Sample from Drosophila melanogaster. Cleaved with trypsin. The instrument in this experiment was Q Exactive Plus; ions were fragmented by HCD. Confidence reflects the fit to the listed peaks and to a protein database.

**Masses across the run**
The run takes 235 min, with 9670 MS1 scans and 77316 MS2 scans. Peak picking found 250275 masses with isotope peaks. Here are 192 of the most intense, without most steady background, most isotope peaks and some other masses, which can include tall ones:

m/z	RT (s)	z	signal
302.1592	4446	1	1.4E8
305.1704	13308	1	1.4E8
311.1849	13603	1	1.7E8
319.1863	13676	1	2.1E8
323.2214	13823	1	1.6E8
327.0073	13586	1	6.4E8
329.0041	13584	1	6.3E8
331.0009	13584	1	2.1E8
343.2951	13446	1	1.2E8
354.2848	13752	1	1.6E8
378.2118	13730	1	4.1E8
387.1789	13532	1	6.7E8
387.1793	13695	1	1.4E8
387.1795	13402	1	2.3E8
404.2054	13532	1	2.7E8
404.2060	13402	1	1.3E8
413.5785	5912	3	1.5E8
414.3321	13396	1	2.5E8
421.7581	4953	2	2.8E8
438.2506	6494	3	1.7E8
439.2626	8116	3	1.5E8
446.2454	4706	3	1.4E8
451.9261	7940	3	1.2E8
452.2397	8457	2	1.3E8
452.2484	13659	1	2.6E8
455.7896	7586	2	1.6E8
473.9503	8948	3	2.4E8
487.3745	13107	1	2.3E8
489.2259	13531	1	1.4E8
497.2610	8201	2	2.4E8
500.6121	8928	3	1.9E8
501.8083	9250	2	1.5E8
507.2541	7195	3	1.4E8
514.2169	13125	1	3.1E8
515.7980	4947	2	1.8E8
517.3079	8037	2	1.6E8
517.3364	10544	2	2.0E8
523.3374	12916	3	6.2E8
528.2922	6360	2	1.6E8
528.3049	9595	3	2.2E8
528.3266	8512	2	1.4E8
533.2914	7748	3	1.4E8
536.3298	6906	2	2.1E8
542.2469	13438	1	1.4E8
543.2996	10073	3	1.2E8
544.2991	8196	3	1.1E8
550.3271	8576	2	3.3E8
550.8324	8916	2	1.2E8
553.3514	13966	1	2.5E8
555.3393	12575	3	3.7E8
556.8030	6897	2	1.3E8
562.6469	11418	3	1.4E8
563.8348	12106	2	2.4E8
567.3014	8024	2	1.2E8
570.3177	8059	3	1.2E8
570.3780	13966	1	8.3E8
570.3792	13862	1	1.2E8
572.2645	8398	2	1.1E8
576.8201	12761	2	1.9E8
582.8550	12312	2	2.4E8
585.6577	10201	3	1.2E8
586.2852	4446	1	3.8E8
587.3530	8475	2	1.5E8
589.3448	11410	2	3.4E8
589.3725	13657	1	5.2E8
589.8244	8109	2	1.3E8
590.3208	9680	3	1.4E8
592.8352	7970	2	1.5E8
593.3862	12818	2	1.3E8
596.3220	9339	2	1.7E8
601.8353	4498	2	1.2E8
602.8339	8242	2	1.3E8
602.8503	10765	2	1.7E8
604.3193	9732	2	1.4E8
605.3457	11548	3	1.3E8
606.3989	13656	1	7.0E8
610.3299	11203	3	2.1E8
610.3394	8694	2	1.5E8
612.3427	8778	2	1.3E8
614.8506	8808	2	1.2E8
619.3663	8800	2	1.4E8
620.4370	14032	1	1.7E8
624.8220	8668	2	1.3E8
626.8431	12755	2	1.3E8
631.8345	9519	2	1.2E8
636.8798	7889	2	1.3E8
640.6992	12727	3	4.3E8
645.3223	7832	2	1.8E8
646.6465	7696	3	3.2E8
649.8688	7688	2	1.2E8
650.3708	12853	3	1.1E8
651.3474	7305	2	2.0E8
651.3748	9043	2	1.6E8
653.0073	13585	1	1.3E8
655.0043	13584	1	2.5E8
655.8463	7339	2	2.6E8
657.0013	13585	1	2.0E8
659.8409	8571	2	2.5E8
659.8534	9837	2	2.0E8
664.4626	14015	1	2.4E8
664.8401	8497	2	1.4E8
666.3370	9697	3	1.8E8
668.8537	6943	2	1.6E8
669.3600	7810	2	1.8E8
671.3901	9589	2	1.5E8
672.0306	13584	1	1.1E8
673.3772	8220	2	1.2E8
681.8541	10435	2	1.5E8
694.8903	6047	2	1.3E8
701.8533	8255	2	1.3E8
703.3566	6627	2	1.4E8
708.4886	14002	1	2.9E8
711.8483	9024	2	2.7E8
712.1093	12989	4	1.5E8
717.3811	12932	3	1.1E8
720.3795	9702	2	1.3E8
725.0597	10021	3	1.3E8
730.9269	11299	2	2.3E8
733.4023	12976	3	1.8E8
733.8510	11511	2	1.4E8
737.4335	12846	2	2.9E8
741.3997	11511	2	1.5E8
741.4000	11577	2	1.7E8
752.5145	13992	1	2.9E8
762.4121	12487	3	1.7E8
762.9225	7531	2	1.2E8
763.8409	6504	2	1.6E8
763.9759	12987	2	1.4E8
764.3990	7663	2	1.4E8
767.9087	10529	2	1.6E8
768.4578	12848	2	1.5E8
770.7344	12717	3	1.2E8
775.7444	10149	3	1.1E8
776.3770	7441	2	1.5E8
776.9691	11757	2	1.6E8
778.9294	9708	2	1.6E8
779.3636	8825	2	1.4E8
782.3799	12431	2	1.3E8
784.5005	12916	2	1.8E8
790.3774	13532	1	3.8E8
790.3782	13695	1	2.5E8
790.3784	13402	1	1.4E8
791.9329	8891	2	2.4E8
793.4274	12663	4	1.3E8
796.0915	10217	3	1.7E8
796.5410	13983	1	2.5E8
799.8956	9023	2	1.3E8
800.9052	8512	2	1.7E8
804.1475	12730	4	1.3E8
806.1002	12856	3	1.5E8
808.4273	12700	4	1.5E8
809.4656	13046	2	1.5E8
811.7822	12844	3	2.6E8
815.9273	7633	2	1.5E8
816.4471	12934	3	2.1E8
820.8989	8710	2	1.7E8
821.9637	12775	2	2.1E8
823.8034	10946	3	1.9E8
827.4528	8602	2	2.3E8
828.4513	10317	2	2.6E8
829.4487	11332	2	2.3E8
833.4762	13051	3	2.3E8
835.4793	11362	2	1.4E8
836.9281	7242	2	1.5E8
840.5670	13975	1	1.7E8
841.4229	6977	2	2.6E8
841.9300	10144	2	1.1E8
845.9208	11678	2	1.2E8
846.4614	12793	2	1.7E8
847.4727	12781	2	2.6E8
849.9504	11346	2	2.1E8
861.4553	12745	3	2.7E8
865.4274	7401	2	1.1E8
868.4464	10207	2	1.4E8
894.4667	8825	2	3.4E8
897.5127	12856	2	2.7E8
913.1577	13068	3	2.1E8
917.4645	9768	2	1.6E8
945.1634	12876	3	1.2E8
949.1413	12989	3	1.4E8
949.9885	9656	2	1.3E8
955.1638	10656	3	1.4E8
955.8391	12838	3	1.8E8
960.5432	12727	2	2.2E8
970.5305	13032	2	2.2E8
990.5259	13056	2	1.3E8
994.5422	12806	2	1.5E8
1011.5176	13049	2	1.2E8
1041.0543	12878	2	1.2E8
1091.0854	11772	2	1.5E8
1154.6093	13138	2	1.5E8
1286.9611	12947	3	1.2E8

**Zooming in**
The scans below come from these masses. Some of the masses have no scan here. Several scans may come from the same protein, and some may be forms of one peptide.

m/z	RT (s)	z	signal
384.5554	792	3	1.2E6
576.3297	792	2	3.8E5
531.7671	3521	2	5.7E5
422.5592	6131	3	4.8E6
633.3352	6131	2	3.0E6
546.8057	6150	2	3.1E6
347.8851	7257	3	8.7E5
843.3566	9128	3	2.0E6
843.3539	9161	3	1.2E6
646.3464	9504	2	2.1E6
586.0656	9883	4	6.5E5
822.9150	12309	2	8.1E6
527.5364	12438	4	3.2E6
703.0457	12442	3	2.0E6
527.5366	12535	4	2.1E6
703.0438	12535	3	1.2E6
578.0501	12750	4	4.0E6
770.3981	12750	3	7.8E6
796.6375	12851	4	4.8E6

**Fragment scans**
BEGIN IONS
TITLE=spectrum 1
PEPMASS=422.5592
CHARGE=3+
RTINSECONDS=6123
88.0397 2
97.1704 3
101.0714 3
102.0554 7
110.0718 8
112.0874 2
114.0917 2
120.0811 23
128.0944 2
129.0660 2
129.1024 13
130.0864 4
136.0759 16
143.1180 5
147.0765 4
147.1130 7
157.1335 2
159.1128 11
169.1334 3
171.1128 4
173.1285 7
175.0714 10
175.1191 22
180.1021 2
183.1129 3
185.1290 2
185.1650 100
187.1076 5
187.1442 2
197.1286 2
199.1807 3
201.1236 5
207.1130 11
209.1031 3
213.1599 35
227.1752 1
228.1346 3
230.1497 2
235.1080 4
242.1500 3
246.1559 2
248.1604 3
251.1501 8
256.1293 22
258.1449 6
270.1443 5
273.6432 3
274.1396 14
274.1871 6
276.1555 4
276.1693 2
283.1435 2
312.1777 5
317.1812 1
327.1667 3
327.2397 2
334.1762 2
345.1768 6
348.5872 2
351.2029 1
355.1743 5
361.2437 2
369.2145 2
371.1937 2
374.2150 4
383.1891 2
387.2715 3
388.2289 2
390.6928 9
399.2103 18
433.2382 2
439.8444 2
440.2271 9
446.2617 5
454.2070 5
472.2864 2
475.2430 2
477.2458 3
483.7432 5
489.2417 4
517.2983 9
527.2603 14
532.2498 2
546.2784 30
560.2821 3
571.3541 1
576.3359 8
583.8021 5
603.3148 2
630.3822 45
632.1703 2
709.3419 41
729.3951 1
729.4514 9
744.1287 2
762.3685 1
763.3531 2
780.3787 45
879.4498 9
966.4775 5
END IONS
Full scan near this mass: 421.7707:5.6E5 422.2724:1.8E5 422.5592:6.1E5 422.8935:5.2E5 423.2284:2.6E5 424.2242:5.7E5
Top candidate: VLSSVAYFSHR
Confidence in the match: 0.99
Assignments: {"immonium H": 110.0718, "immonium R-NH3": 112.0874, "immonium F": 120.0811, "immonium Y": 136.0759, "int. VA-CO": 143.1180, "int. SS-CO": 147.0765, "int. SV-CO": 159.1128, "int. VA": 171.1128, "int. LS-CO": 173.1285, "int. SS": 175.0714, "y1": 175.1191, "int. LS-H2O": 183.1129, "a2": 185.1650, "int. SV": 187.1076, "int. LS": 201.1236, "int. AY-CO": 207.1130, "b2": 213.1599, "int. AY": 235.1080, "int. SSV-H2O": 256.1293, "int. SVA": 258.1449, "y4^2+": 273.6432, "int. SSV": 274.1396, "y2": 312.1777, "int. VAY": 334.1762, "int. SSVA": 345.1768, "y5^2+": 355.1743, "b4-H2O": 369.2145, "y6^2+": 390.6928, "y3": 399.2103, "y7^2+": 440.2271, "y8^2+": 483.7432, "y9^2+": 527.2603, "y4": 546.2784, "y10^2+": 583.8021, "y5": 709.3419, "y6-H2O": 762.3685, "y6-NH3": 763.3531, "y6": 780.3787, "y7": 879.4498, "y8": 966.4775}
Further peaks fit a co-eluting peptide: IVIAGLEK (2+, m/z 421.77): y1 147.1130, y2 276.1555, y4 446.2617, y5 517.2983, y6 630.3822, y7 729.4514

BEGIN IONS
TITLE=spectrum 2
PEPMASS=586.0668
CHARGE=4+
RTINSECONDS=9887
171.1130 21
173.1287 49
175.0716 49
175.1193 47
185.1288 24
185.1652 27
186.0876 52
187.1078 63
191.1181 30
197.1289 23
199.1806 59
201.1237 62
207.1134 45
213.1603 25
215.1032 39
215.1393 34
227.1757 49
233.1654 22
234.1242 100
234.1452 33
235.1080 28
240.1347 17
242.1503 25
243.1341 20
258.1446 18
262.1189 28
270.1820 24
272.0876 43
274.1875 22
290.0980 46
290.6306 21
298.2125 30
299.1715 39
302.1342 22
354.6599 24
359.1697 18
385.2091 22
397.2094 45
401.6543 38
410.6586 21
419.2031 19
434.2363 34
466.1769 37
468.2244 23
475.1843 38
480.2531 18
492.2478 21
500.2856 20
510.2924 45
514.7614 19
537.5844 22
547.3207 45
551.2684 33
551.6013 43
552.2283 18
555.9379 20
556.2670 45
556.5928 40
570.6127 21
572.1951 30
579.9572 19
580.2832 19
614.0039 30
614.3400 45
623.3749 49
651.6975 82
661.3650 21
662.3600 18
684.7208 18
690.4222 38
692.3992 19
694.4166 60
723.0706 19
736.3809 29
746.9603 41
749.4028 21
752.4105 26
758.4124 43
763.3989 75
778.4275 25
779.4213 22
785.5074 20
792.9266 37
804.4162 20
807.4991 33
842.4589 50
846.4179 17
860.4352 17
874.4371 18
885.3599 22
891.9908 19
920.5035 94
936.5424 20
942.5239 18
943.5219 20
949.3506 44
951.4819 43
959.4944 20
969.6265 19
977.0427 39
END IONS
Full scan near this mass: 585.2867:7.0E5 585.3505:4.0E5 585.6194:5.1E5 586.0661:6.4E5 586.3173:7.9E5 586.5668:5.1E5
Top candidate: SSDVLGVVLKDSLHQPQYVEK
Confidence in the match: 0.99
Assignments: {"b2": 175.0716, "y2-H2O": 258.1446, "int. VLG": 270.1820, "b3-H2O": 272.0876, "b3": 290.0980, "int. SDV": 302.1342, "int. DVLG": 385.2091, "y8^2+": 514.7614, "y16^3+": 614.0039, "y16^3+ isotope": 614.3400, "y17^3+": 651.6975, "y18^3+": 684.7208, "y19^3+": 723.0706, "y12^2+": 736.3809, "y6": 763.3989, "y13^2+": 792.9266, "y14^2+": 842.4589, "y7-NH3": 874.4371, "y15^2+": 891.9908, "y16^2+": 920.5035, "y17^2+": 977.0427}

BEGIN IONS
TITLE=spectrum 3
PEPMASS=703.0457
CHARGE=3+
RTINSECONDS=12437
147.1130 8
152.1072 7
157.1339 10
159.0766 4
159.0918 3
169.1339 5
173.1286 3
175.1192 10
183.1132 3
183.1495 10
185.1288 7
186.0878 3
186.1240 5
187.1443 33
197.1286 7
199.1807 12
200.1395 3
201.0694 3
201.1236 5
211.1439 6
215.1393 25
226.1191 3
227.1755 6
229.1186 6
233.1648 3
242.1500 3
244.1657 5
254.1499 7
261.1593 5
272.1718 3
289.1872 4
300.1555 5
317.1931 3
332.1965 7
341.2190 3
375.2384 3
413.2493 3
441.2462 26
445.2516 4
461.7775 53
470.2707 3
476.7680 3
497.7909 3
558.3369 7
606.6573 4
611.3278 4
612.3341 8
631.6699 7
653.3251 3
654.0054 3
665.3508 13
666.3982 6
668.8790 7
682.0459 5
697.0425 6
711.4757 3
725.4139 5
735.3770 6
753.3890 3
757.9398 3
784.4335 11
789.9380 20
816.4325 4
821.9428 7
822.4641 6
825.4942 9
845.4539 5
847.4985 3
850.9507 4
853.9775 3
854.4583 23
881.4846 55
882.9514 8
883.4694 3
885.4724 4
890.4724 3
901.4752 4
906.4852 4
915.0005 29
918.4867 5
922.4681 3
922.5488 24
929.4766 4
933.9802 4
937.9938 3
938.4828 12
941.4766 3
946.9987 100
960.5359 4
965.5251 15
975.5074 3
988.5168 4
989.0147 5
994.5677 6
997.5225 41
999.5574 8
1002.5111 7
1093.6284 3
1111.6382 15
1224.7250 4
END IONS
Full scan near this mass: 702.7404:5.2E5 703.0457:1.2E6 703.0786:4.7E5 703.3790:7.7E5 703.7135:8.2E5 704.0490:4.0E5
Top candidate: LTGQEELIRDLEM(ox)FRLK
Confidence in the match: 0.99
Assignments: {"y1": 147.1130, "a2": 187.1443, "b2-H2O": 197.1286, "y3-NH3^2+": 200.1395, "b2": 215.1393, "a3": 244.1657, "b3-H2O": 254.1499, "y7^2+": 476.7680, "y9^2+": 612.3341, "y15^3+": 631.6699, "y16^3+": 665.3508, "y10^2+": 668.8790, "precursor-H2O^3+": 697.0425, "y11^2+": 725.4139, "y12-CH4SO^2+": 757.9398, "y12^2+": 789.9380, "y13-CH4SO^2+": 822.4641, "y13-H2O^2+": 845.4539, "y13^2+": 854.4583, "y15-CH4SO^2+": 915.0005, "y14^2+": 918.4867, "y15-H2O^2+": 937.9938, "y15-NH3^2+": 938.4828, "y15^2+": 946.9987, "y16-CH4SO^2+": 965.5251, "y16-H2O^2+": 988.5168, "y16-NH3^2+": 989.0147, "y16^2+": 997.5225}

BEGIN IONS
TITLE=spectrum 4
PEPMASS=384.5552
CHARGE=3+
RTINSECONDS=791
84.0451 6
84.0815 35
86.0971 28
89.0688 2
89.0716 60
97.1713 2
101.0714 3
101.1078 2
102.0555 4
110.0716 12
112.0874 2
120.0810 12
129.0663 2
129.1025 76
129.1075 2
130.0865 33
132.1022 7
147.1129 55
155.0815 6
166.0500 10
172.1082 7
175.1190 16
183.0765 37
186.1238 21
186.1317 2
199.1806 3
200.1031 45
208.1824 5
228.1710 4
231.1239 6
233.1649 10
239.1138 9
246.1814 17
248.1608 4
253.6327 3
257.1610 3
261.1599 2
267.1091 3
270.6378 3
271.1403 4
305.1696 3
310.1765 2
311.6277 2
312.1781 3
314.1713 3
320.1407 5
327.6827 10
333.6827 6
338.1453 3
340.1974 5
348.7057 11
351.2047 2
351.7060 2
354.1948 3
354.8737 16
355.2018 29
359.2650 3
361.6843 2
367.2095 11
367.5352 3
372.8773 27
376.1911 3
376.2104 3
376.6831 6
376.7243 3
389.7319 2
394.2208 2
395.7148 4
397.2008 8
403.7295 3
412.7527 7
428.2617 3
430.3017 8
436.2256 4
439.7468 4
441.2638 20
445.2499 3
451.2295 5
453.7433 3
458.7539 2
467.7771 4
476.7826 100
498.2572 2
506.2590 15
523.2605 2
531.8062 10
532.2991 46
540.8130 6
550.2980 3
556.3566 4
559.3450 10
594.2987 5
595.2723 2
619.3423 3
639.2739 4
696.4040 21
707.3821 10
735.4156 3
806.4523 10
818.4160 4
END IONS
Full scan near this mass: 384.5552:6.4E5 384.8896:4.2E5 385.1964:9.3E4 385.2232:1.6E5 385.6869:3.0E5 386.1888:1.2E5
Top candidate: AQAGKHEAIVK
Confidence in the match: 0.99
Assignments: {"immonium E-H2O": 84.0451, "immonium K-NH3": 84.0815, "immonium L/I": 86.0971, "immonium Q": 101.0714, "immonium K": 101.1078, "immonium E": 102.0555, "immonium H": 110.0716, "int. AG": 129.0663, "y1-H2O": 129.1025, "y1-NH3": 130.0865, "y1": 147.1129, "a2": 172.1082, "b2-NH3": 183.0765, "int. GK": 186.1238, "b2": 200.1031, "y2-H2O": 228.1710, "int. HE-CO": 239.1138, "y2": 246.1814, "int. AGK": 257.1610, "int. HE": 267.1091, "b3": 271.1403, "int. EAI": 314.1713, "int. HEA": 338.1453, "y6^2+": 348.7057, "y3": 359.2650, "b7^2+": 361.6843, "int. AGKH": 394.2208, "b8^2+": 397.2008, "y7^2+": 412.7527, "y4": 430.3017, "y8^2+": 441.2638, "int. HEAI": 451.2295, "b9^2+": 453.7433, "y9-H2O^2+": 467.7771, "y9^2+": 476.7826, "y10-H2O^2+": 531.8062, "y10-NH3^2+": 532.2991, "y10^2+": 540.8130, "y5": 559.3450, "y6": 696.4040}

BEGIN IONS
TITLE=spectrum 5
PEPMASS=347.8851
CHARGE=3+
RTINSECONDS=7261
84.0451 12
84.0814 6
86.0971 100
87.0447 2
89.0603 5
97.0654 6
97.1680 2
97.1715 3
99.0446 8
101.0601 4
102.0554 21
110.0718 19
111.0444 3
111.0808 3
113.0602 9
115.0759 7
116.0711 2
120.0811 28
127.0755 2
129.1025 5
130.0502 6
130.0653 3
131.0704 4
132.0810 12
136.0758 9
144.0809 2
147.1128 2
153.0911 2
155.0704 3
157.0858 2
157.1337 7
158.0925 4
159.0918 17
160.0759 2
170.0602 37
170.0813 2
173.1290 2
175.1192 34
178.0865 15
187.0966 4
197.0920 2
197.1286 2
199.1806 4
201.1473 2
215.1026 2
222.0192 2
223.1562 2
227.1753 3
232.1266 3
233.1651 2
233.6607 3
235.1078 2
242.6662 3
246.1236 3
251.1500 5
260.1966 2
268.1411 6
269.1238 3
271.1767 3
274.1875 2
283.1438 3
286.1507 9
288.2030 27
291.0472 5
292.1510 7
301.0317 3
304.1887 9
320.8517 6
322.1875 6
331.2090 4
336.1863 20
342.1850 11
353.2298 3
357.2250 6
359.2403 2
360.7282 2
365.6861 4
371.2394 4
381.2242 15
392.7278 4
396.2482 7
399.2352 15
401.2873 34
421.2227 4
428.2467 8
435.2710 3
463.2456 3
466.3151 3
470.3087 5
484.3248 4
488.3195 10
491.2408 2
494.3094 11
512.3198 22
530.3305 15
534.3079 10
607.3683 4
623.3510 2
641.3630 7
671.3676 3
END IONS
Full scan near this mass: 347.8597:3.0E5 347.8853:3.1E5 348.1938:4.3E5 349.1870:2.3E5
Top candidate: ERLLELIR
Confidence in the match: 0.85
Could also be: ERIIEIIR 0.15
The I/L forms fit the peaks equally well.
Assignments (best match): {"immonium E-H2O": 84.0451, "immonium L/I": 86.0971, "a1": 102.0554, "y1-NH3": 158.0925, "y1": 175.1192, "int. LL-CO": 199.1806, "y3^2+": 201.1473, "int. LL": 227.1753, "b2-H2O": 268.1411, "b2-NH3": 269.1238, "y2-NH3": 271.1767, "b2": 286.1507, "y2": 288.2030, "a3": 371.2394, "b3-H2O": 381.2242, "b3": 399.2352, "y3": 401.2873, "a4": 484.3248, "b4-H2O": 494.3094, "b4": 512.3198, "y4": 530.3305, "b5-H2O": 623.3510, "b5": 641.3630}

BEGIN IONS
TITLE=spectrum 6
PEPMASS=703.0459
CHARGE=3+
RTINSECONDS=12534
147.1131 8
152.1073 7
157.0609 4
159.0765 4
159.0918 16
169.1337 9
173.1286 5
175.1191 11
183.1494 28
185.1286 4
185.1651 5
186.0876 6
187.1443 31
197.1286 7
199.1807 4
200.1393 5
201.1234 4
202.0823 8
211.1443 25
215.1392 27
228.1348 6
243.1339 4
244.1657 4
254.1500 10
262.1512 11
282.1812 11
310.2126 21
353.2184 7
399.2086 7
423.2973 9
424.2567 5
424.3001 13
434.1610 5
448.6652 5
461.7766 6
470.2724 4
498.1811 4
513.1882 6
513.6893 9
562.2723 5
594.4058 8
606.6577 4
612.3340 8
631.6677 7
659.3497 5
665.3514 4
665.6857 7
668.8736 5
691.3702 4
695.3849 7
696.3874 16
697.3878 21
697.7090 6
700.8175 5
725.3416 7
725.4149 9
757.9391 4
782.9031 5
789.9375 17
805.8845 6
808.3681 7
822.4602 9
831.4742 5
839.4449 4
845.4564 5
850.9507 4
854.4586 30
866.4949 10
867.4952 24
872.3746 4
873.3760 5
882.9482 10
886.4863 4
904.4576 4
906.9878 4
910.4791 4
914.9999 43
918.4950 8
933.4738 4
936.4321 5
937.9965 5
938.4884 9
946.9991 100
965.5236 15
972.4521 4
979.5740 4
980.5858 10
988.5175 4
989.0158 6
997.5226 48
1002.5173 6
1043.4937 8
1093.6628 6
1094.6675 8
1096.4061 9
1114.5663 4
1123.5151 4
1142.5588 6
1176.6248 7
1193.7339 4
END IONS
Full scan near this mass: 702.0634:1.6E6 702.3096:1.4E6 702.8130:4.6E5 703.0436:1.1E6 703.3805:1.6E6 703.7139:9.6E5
The same precursor as scan 3, but 2 min later. The peaks in common include scan 3's y11^2+, y12^2+, y13^2+, y14^2+, y15^2+, y15^3+, y16^2+ and y16^3+.
Top candidate: LTGQEELIRDLEM(ox)FRLK
Confidence in the match: 0.99
Assignments: {"y1": 147.1131, "a2": 187.1443, "b2-H2O": 197.1286, "y3-NH3^2+": 200.1393, "b2": 215.1392, "a3": 244.1657, "b3-H2O": 254.1500, "y9^2+": 612.3340, "y15^3+": 631.6677, "y16^3+": 665.3514, "y16^3+ isotope": 665.6857, "y10^2+": 668.8736, "y11^2+": 725.4149, "y12-CH4SO^2+": 757.9391, "y12^2+": 789.9375, "y13-CH4SO^2+": 822.4602, "y6": 839.4449, "y13-H2O^2+": 845.4564, "y13^2+": 854.4586, "y14-CH4SO^2+": 886.4863, "y15-CH4SO^2+": 914.9999, "y14^2+": 918.4950, "y15-H2O^2+": 937.9965, "y15-NH3^2+": 938.4884, "y15^2+": 946.9991, "y16-CH4SO^2+": 965.5236, "y16-H2O^2+": 988.5175, "y16-NH3^2+": 989.0158, "y16^2+": 997.5226}

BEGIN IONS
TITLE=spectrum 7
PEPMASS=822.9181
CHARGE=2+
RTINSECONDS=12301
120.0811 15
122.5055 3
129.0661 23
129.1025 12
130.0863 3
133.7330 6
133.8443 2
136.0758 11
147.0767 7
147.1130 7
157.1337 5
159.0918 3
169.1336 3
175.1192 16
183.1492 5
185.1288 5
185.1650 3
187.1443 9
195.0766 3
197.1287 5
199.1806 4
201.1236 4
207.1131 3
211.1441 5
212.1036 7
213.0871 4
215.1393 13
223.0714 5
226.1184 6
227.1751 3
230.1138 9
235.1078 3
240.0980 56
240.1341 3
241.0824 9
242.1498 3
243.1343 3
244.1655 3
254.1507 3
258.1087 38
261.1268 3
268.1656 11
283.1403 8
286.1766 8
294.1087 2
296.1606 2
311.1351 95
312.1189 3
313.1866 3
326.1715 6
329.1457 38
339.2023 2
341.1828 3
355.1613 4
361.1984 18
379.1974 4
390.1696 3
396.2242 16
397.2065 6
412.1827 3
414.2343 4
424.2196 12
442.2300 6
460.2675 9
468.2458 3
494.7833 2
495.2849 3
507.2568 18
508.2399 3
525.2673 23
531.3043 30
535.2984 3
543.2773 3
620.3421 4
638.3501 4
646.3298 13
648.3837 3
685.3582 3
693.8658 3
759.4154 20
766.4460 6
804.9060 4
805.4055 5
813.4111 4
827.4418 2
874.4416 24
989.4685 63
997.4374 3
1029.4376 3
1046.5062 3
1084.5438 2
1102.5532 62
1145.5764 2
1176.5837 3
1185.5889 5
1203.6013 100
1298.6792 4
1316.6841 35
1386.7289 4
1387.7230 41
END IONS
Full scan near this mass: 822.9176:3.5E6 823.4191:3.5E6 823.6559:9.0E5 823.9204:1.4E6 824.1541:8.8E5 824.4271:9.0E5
Top candidate: EQALTLDDLDAVWR
Confidence in the match: 0.99
Assignments: {"int. AL-CO": 157.1337, "immonium W": 159.0918, "y1": 175.1192, "int. AL": 185.1288, "int. LT-CO": 187.1443, "int. LT-H2O": 197.1287, "int. LT": 215.1393, "a2": 230.1138, "b2-H2O": 240.0980, "b2-NH3": 241.0824, "b2": 258.1087, "int. ALT-H2O": 268.1656, "int. ALT": 286.1766, "b3-H2O": 311.1351, "b3-NH3": 312.1189, "int. QAL": 313.1866, "b3": 329.1457, "y2": 361.1984, "a4": 414.2343, "b4-H2O": 424.2196, "b4": 442.2300, "y3": 460.2675, "b5-H2O": 525.2673, "y4": 531.3043, "b5": 543.2773, "b6-H2O": 638.3501, "y5": 646.3298, "y12-H2O^2+": 685.3582, "y6": 759.4154, "y7": 874.4416, "y8": 989.4685, "y9-H2O": 1084.5438, "y9": 1102.5532, "y10-H2O": 1185.5889, "y10": 1203.6013, "y11-H2O": 1298.6792, "y11": 1316.6841, "y12": 1387.7230}

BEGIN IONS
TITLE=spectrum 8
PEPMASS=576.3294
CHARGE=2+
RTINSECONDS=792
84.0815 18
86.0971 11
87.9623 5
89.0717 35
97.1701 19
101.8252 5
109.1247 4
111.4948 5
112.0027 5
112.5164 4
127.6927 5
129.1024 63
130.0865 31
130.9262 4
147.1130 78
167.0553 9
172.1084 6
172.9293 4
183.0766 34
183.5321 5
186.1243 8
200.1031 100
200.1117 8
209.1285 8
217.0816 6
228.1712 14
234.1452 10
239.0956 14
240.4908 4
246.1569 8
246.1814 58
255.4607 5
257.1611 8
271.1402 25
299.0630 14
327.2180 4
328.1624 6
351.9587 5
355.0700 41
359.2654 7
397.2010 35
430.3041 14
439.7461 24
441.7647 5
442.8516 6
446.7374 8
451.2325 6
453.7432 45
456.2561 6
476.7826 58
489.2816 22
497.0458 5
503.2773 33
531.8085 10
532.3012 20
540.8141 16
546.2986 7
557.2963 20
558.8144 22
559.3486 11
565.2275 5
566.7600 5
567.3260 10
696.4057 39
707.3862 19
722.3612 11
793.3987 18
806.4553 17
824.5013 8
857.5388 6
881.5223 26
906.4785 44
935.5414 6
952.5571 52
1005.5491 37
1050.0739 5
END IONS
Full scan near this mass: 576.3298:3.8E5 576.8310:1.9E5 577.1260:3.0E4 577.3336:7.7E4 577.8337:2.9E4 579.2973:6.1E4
Same neutral mass as scan 4, at another charge and at about the same time. The peaks in common include scan 4's y1, y2, y3, y4, y5, y6, y9^2+ and y10^2+.
Top candidate: AQAGKHEAIVK
Confidence in the match: 0.99
Assignments: {"immonium K-NH3": 84.0815, "immonium L/I": 86.0971, "y1-H2O": 129.1024, "y1-NH3": 130.0865, "y1": 147.1130, "a2": 172.1084, "b2-NH3": 183.0766, "int. GK": 186.1243, "b2": 200.1031, "y2-H2O": 228.1712, "y2": 246.1814, "int. AGK": 257.1611, "b3": 271.1402, "b4": 328.1624, "y3": 359.2654, "b8^2+": 397.2010, "y4": 430.3041, "int. HEAI": 451.2325, "b9^2+": 453.7432, "b5": 456.2561, "y9^2+": 476.7826, "b10^2+": 503.2773, "y10-H2O^2+": 531.8085, "y10-NH3^2+": 532.3012, "y10^2+": 540.8141, "y5": 559.3486, "precursor-H2O^2+": 567.3260, "y6": 696.4057, "b7": 722.3612, "b8": 793.3987, "y7": 824.5013, "y8": 881.5223, "b9": 906.4785, "y9": 952.5571, "b10": 1005.5491}

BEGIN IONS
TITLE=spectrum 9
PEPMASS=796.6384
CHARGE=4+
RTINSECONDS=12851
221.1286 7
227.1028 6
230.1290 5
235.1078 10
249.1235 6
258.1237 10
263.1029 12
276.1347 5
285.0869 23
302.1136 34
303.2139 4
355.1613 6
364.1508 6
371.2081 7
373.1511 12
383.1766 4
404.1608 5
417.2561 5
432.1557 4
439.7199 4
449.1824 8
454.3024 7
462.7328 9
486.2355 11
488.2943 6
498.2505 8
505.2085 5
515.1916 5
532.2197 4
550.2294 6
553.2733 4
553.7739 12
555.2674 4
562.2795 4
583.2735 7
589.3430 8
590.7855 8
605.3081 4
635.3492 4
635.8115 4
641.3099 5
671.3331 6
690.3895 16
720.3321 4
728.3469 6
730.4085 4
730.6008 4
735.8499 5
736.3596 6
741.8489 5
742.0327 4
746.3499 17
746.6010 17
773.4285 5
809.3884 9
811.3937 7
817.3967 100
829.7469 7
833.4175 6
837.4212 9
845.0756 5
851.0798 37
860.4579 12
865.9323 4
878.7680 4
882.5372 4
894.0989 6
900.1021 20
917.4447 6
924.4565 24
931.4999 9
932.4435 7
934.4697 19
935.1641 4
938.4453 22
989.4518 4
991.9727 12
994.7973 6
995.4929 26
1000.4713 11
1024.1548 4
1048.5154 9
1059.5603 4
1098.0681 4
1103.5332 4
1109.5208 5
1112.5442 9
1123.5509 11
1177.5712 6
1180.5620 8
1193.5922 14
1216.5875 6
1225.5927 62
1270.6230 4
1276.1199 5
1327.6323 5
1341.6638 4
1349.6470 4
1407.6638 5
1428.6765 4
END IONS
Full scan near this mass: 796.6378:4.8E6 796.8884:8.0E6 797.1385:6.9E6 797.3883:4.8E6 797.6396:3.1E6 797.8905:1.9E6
Top candidate: LAWDFTPEQLDHLFEAFQASM(ox)TTANKR
Confidence in the match: 0.99
Assignments: {"int. FT-CO": 221.1286, "int. PE": 227.1028, "int. AW-CO": 230.1290, "int. DF-CO": 235.1078, "int. FT": 249.1235, "int. AW": 258.1237, "int. DF": 263.1029, "int. FQ": 276.1347, "int. WD": 302.1136, "y2": 303.2139, "int. PEQ": 355.1613, "int. DFT": 364.1508, "b3": 371.2081, "int. AWD": 373.1511, "y3": 417.2561, "int. WDF": 449.1824, "y8^2+": 462.7328, "b4": 486.2355, "y4": 488.2943, "y9^2+": 498.2505, "int. WDFT": 550.2294, "y10-H2O^2+": 553.2733, "y10^2+": 562.2795, "int. PEQLD": 583.2735, "y5": 589.3430, "y11^2+": 635.8115, "y12^2+": 671.3331, "y6": 690.3895, "int. PEQLDH": 720.3321, "y13^2+": 735.8499, "y19^3+": 742.0327, "y7-CH4SO": 773.4285, "y14^2+": 809.3884, "y21^3+": 817.3967, "y7": 837.4212, "y22^3+": 851.0798, "y8-CH4SO": 860.4579, "y15^2+": 865.9323, "y23^3+": 900.1021, "y8": 924.4565, "y9-CH4SO": 931.4999, "y24^3+": 938.4453, "y17^2+": 991.9727, "y9": 995.4929, "y25^3+": 1000.4713, "y26^3+": 1024.1548, "y18^2+": 1048.5154, "y10-CH4SO": 1059.5603, "y19-H2O^2+": 1103.5332, "y19^2+": 1112.5442, "y10": 1123.5509, "y21-CH4SO^2+": 1193.5922, "y21-H2O^2+": 1216.5875, "y21^2+": 1225.5927, "y11": 1270.6230, "y22^2+": 1276.1199, "y12": 1341.6638, "y23^2+": 1349.6470}

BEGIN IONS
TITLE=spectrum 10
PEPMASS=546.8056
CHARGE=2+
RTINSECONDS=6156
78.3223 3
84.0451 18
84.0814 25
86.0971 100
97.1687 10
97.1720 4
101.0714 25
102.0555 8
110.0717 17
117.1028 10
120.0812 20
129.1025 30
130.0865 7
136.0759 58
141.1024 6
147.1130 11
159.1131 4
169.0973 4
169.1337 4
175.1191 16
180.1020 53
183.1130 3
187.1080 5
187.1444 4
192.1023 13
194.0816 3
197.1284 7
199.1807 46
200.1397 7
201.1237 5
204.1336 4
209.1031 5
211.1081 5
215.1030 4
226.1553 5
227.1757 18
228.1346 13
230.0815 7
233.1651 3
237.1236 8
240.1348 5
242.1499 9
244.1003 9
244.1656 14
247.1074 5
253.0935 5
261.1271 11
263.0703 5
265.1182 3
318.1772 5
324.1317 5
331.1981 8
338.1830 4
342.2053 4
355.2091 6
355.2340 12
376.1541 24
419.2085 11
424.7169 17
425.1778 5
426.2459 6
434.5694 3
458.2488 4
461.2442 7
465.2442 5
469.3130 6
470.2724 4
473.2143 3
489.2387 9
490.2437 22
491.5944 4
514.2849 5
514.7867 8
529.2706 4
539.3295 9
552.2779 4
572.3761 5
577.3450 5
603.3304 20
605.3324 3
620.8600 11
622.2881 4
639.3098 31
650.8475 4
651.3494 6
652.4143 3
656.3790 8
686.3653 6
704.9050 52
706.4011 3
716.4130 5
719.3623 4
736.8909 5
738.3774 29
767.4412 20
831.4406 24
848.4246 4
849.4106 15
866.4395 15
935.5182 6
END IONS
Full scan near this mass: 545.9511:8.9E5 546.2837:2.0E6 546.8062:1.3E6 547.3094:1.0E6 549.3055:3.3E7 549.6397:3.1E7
Top candidate: LLQVSSFNGK
Confidence in the match: 0.99
Assignments: {"immonium Q-NH3": 84.0451, "immonium K-NH3": 84.0814, "immonium L/I": 86.0971, "immonium Q": 101.0714, "immonium F": 120.0812, "y1-H2O": 129.1025, "y1-NH3": 130.0865, "y1": 147.1130, "y2-NH3": 187.1080, "a2": 199.1807, "y2": 204.1336, "b2": 227.1757, "y3": 318.1772, "b3": 355.2340, "y8-H2O^2+": 424.7169, "y4": 465.2442, "y5": 552.2779, "y6-NH3": 622.2881, "y6": 639.3098, "y7": 738.3774, "y8-H2O": 848.4246, "y8-NH3": 849.4106, "y8": 866.4395}
Further peaks fit a co-eluting peptide: YTAHDISFEKLSPK (3+, m/z 545.95): y2 244.1656, b2 265.1182, y3 331.1981, b4 473.2143, y5 572.3761, y8 935.5182

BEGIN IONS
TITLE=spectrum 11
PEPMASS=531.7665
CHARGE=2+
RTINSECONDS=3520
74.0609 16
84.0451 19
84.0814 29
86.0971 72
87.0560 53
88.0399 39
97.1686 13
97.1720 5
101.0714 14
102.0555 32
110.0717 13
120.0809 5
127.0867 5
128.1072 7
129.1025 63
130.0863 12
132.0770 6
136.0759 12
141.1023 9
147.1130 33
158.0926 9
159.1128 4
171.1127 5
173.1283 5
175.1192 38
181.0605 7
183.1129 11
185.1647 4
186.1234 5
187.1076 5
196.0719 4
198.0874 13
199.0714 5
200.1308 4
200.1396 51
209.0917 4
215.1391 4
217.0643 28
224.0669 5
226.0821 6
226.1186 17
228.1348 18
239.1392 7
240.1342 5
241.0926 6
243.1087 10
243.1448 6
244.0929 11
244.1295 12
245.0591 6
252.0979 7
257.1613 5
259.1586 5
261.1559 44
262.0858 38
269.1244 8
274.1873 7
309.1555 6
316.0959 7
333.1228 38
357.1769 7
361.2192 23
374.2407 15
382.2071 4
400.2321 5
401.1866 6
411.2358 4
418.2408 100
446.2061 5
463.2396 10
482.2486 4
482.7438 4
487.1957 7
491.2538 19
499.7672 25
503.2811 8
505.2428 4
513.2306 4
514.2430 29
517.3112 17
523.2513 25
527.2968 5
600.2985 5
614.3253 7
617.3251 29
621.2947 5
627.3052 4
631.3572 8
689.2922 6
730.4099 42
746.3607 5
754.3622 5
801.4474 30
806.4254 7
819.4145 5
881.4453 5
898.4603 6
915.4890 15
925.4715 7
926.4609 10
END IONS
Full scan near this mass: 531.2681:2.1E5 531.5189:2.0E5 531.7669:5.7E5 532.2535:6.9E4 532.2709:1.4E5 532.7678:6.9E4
Top candidate: M(ox)NALNEINK
Confidence in the match: 0.99
Assignments: {"immonium E-H2O": 84.0451, "immonium K-NH3": 84.0814, "immonium L/I": 86.0971, "immonium N": 87.0560, "immonium E": 102.0555, "y1-H2O": 129.1025, "y1-NH3": 130.0863, "y1": 147.1130, "b2-CH4SO": 198.0874, "y2-H2O": 243.1448, "y2-NH3": 244.1295, "b2-NH3": 245.0591, "y2": 261.1559, "b2": 262.0858, "b3-CH4SO": 269.1244, "b3-NH3": 316.0959, "b3": 333.1228, "int. LNE": 357.1769, "y3": 374.2407, "b4-CH4SO": 382.2071, "b4": 446.2061, "precursor-CH4SO^2+": 499.7672, "y4": 503.2811, "precursor-NH3^2+": 523.2513, "y5-NH3": 600.2985, "y5": 617.3251, "b6": 689.2922, "y6": 730.4099, "y7": 801.4474, "y8-NH3": 898.4603, "y8": 915.4890}

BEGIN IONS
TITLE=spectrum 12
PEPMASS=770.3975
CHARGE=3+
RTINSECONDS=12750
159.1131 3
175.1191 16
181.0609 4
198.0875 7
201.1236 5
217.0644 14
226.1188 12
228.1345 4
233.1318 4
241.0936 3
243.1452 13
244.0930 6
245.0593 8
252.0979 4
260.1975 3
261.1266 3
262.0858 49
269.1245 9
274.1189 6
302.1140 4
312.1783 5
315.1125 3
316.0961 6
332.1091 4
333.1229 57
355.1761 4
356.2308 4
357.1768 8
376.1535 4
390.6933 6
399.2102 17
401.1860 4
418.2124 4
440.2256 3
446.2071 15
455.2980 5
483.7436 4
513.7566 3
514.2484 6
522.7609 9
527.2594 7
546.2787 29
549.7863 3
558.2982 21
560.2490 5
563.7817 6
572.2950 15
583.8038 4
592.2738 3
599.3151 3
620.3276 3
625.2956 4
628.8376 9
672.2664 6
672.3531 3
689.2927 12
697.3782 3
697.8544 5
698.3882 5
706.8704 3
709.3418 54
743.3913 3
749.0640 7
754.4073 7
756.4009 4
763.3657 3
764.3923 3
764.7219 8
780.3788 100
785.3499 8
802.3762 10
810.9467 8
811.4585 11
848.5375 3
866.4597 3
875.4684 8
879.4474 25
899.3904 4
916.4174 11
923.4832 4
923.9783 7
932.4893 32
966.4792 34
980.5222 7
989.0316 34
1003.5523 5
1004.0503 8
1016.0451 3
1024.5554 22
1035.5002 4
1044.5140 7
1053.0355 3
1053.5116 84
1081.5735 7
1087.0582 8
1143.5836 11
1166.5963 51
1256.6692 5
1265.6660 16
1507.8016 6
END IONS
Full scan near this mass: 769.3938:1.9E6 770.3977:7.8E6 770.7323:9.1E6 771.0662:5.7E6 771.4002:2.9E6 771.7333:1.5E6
Relative to scan 11, this peptide measures about 1246.65 Da heavier. The peaks in common include scan 11's b2, b3, b4 and b6. Moved by the same mass: scan 11's y2 to 1507.8016 (y13 here).
Top candidate: M(ox)NALNEINKVLSSVAYFSHR
Confidence in the match: 0.99
Assignments: {"y1": 175.1191, "b2-CH4SO": 198.0875, "int. LS": 201.1236, "int. LN": 228.1345, "int. NK": 243.1452, "int. NE": 244.0930, "b2-NH3": 245.0593, "b2": 262.0858, "b3-CH4SO": 269.1245, "y2": 312.1783, "b3-H2O": 315.1125, "b3-NH3": 316.0961, "b3": 333.1229, "y5^2+": 355.1761, "int. INK": 356.2308, "int. LNE": 357.1768, "y6^2+": 390.6933, "y3": 399.2102, "a4": 418.2124, "y7^2+": 440.2256, "b4": 446.2071, "int. INKV": 455.2980, "y8^2+": 483.7436, "b9-H2O^2+": 513.7566, "b9-NH3^2+": 514.2484, "b9^2+": 522.7609, "y9^2+": 527.2594, "y4": 546.2787, "b5": 560.2490, "b10-NH3^2+": 563.7817, "b10^2+": 572.2950, "y10^2+": 583.8038, "b11-NH3^2+": 620.3276, "b6-CH4SO": 625.2956, "b11^2+": 628.8376, "b6-NH3": 672.2664, "b12^2+": 672.3531, "b6": 689.2927, "y12^2+": 697.3782, "b13-H2O^2+": 706.8704, "y5": 709.3418, "precursor-CH4SO^3+": 749.0640, "y13^2+": 754.4073, "b14-H2O^2+": 756.4009, "precursor-H2O^3+": 764.3923, "precursor-NH3^3+": 764.7219, "y6": 780.3788, "b7-NH3": 785.3499, "b7": 802.3762, "y14^2+": 810.9467, "y15-H2O^2+": 866.4597, "y15^2+": 875.4684, "y7": 879.4474, "b8-NH3": 899.3904, "b8": 916.4174, "y16-H2O^2+": 923.4832, "y16-NH3^2+": 923.9783, "y16^2+": 932.4893, "y8": 966.4792, "y17-NH3^2+": 980.5222, "y17^2+": 989.0316, "y18-NH3^2+": 1016.0451, "y18^2+": 1024.5554, "y9-H2O": 1035.5002, "b9": 1044.5140, "y9": 1053.5116, "y19^2+": 1081.5735, "b10": 1143.5836, "y10": 1166.5963, "b11": 1256.6692, "y11": 1265.6660, "y13": 1507.8016}

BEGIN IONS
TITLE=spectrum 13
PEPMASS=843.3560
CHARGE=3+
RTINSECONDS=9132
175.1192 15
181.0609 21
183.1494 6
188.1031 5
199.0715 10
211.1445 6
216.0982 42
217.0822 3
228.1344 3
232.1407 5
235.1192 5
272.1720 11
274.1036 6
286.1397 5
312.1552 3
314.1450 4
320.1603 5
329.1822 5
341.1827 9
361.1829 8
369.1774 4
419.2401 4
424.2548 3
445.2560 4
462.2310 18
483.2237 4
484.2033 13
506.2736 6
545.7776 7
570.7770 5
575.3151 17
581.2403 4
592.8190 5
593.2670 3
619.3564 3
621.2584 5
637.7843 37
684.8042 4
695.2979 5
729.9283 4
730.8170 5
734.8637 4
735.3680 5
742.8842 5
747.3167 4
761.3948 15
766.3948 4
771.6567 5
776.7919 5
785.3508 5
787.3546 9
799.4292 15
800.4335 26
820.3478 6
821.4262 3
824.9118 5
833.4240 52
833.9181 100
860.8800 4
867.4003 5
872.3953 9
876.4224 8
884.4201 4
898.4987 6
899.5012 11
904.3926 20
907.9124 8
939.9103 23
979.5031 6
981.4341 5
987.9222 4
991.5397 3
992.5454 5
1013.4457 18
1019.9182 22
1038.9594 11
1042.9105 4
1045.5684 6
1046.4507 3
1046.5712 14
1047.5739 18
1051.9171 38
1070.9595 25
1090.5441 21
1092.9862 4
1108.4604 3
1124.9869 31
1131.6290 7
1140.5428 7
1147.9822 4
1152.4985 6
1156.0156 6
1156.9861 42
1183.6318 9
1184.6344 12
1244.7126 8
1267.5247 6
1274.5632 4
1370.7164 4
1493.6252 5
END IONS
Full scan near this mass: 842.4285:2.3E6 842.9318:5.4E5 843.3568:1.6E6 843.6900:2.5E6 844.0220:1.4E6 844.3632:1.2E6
Top candidate: SQPLPHC(nem)M(ox)PEDEM(ox)DWLTADR
Confidence in the match: 0.99
Assignments: {"y1": 175.1192, "a2": 188.1031, "b2-NH3": 199.0715, "b2": 216.0982, "y3": 361.1829, "int. PLPH": 445.2560, "y4": 462.2310, "y5": 575.3151, "y12^2+": 747.3167, "y6": 761.3948, "y18^3+": 771.6567, "int. PLPHC(nem)M(ox)": 820.3478, "y7": 876.4224, "y16-CH4SO^2+": 1019.9182, "y16-H2O^2+": 1042.9105, "y16^2+": 1051.9171, "y17^2+": 1108.4604, "y18-CH4SO^2+": 1124.9869, "y18-H2O^2+": 1147.9822, "y9": 1152.4985, "y18^2+": 1156.9861, "y10": 1267.5247, "y12": 1493.6252}

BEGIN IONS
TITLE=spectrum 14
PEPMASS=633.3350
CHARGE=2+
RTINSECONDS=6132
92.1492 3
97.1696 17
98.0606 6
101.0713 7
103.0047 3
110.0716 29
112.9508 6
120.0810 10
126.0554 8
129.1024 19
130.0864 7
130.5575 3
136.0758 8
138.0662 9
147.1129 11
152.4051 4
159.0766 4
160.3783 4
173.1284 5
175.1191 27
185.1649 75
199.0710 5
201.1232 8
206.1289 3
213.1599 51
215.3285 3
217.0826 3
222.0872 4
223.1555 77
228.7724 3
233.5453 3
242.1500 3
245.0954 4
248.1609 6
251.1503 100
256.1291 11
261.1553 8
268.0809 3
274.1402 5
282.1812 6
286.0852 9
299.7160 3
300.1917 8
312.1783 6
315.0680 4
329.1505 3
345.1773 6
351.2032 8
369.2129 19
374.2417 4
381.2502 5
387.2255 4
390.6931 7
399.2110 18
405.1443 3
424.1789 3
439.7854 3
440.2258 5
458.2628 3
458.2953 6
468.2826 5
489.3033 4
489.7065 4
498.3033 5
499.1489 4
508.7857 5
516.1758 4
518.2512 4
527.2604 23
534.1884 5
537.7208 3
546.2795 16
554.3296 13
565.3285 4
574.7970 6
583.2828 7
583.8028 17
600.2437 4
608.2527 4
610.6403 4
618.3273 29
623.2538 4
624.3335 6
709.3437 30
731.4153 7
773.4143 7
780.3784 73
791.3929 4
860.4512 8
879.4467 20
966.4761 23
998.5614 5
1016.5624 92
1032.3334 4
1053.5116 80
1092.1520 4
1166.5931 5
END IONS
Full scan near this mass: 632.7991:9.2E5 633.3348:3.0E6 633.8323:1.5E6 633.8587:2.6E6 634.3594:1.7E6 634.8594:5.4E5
Same neutral mass as scan 1, in a different charge state and at about the same time. The peaks in common include that scan's y5, y6, y6^2+, y7, y7^2+, y8, y9^2+ and y10^2+.
Top candidate: VLSSVAYFSHR
Confidence in the match: 0.99
Assignments: {"immonium H": 110.0716, "immonium F": 120.0810, "immonium Y": 136.0758, "int. LS-CO": 173.1284, "y1": 175.1191, "a2": 185.1649, "int. LS": 201.1232, "b2": 213.1599, "int. SSV-H2O": 256.1291, "int. SSV": 274.1402, "b3-H2O": 282.1812, "b3": 300.1917, "y2": 312.1783, "int. SSVA": 345.1773, "b4-H2O": 369.2129, "b4": 387.2255, "y6^2+": 390.6931, "y3": 399.2110, "y7^2+": 440.2258, "b5-H2O": 468.2826, "y9-H2O^2+": 518.2512, "y9^2+": 527.2604, "y4": 546.2795, "y10-H2O^2+": 574.7970, "y10^2+": 583.8028, "precursor-H2O^2+": 624.3335, "y5": 709.3437, "y6": 780.3784, "y7": 879.4467, "y8": 966.4761, "y9": 1053.5116, "y10": 1166.5931}

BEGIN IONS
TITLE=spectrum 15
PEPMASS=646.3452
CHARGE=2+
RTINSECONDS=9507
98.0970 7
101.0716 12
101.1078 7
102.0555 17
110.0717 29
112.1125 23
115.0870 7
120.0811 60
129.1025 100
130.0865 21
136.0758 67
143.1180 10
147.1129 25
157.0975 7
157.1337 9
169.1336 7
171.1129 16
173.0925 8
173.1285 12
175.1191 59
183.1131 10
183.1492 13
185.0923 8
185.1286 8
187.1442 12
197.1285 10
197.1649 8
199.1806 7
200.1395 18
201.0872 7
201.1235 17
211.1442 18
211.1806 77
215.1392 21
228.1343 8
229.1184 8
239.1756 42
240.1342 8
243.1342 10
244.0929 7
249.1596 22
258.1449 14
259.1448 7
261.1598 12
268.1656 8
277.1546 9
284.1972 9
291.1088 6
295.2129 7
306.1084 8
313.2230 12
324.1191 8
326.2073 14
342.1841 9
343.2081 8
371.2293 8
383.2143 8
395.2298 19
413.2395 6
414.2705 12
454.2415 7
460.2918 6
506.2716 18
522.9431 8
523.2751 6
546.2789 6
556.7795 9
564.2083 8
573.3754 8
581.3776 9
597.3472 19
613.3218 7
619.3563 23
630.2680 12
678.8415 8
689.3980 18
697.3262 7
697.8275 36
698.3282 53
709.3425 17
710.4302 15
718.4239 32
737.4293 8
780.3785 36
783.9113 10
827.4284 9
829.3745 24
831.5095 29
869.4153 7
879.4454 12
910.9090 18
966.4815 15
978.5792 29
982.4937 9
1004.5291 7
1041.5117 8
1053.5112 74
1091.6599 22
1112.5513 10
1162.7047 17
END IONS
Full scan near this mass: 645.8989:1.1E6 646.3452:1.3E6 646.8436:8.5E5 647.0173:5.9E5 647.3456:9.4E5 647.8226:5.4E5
Against scan 1, this peptide measures about 26.02 Da heavier. The peaks in common include scan 1's y1, y4, y5, y6, y7 and y8. Moved by the same mass: scan 1's b2 to 239.1756.
Top candidate: (+26)-VLSSVAYFSHR
Confidence in the match: 0.80
Could also be: none of these 0.20
Assignments: {"a1": 98.0970, "immonium H": 110.0717, "immonium F": 120.0811, "immonium Y": 136.0758, "y1": 175.1191, "a2": 211.1806, "b2": 239.1756, "int. SVA-H2O": 240.1342, "int. SVA": 258.1449, "b3": 326.2073, "b4-H2O": 395.2298, "b4": 413.2395, "y4": 546.2789, "y5": 709.3425, "y6": 780.3785, "y7": 879.4454, "y8": 966.4815, "y9": 1053.5112}

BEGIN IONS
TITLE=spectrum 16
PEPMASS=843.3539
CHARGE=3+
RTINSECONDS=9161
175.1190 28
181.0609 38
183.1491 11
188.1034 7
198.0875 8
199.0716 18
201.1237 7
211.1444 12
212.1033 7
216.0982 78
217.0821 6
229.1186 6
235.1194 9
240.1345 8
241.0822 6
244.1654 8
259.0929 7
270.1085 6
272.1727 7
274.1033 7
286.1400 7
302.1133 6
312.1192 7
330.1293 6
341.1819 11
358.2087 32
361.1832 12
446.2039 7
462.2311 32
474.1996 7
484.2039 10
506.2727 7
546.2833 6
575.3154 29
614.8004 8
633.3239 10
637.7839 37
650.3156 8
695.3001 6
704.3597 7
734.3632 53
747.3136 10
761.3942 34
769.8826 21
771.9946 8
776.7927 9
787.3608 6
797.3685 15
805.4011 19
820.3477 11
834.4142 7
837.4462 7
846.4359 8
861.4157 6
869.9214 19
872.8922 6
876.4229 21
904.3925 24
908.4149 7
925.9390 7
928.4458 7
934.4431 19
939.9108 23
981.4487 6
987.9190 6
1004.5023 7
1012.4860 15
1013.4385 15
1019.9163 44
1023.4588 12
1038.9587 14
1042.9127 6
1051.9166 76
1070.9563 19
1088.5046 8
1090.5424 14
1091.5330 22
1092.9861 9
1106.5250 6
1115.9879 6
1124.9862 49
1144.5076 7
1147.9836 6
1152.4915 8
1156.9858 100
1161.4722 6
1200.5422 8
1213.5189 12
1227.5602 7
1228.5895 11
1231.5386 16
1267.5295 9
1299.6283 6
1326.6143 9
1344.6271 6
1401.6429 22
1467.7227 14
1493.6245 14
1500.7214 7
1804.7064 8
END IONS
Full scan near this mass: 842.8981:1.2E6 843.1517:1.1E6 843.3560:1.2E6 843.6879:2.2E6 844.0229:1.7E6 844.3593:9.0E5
The same precursor as scan 13 and at about the same time. Recurring here: scan 13's y6, y7, y9, y10, y12, y12^2+, y16^2+ and y18^2+.
Top candidate: SQPLPHC(nem)M(ox)PEDEM(ox)DWLTADR
Confidence in the match: 0.99
Assignments: {"y1": 175.1190, "a2": 188.1034, "b2-H2O": 198.0875, "b2-NH3": 199.0716, "b2": 216.0982, "y3": 361.1832, "y4": 462.2311, "y5": 575.3154, "y12^2+": 747.3136, "y6": 761.3942, "int. PLPHC(nem)M(ox)": 820.3477, "y7": 876.4229, "y16-CH4SO^2+": 1019.9163, "y8": 1023.4588, "y16-H2O^2+": 1042.9127, "y16^2+": 1051.9166, "y9-CH4SO": 1088.5046, "y18-CH4SO^2+": 1124.9862, "y18-H2O^2+": 1147.9836, "y9": 1152.4915, "y18^2+": 1156.9858, "y10": 1267.5295, "y12": 1493.6245, "y14-CH4SO": 1804.7064}

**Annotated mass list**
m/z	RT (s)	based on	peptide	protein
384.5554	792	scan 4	AQAGKHEAIVK	faf
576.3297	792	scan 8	AQAGKHEAIVK	faf
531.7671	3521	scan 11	M(ox)NALNEINK	faf
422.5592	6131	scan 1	VLSSVAYFSHR	faf
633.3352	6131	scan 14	VLSSVAYFSHR	faf
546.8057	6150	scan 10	LLQVSSFNGK	faf
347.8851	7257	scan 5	ERLLELIR	faf (or a close relative)
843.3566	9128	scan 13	SQPLPHC(nem)M(ox)PEDEM(ox)DWLTADR	faf
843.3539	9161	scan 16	SQPLPHC(nem)M(ox)PEDEM(ox)DWLTADR	faf
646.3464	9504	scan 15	(+26)-VLSSVAYFSHR (uncertain)	faf, if the peptide is right
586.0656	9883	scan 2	SSDVLGVVLKDSLHQPQYVEK	faf
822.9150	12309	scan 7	EQALTLDDLDAVWR	faf
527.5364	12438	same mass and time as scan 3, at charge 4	LTGQEELIRDLEM(ox)FRLK	faf
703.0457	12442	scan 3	LTGQEELIRDLEM(ox)FRLK	faf
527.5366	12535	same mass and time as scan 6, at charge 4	LTGQEELIRDLEM(ox)FRLK	faf
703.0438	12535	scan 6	LTGQEELIRDLEM(ox)FRLK	faf
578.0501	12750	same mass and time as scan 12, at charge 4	M(ox)NALNEINKVLSSVAYFSHR	faf
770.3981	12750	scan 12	M(ox)NALNEINKVLSSVAYFSHR	faf
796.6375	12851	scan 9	LAWDFTPEQLDHLFEAFQASM(ox)TTANKR	faf

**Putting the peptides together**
- Scans 1, 2, 3, 4, 5, 6, 7, 8, 9, 10, 11, 12, 13, 14 and 16: 11 peptides of Probable ubiquitin carboxyl-terminal hydrolase FAF (faf, P55824). These scans cover residues 394-410, 415-464, 471-491, 502-526, 535-561 and 564-571 of its 2778 residues. 1 of the peptides could also come from a close relative. Scan 15 may belong here too.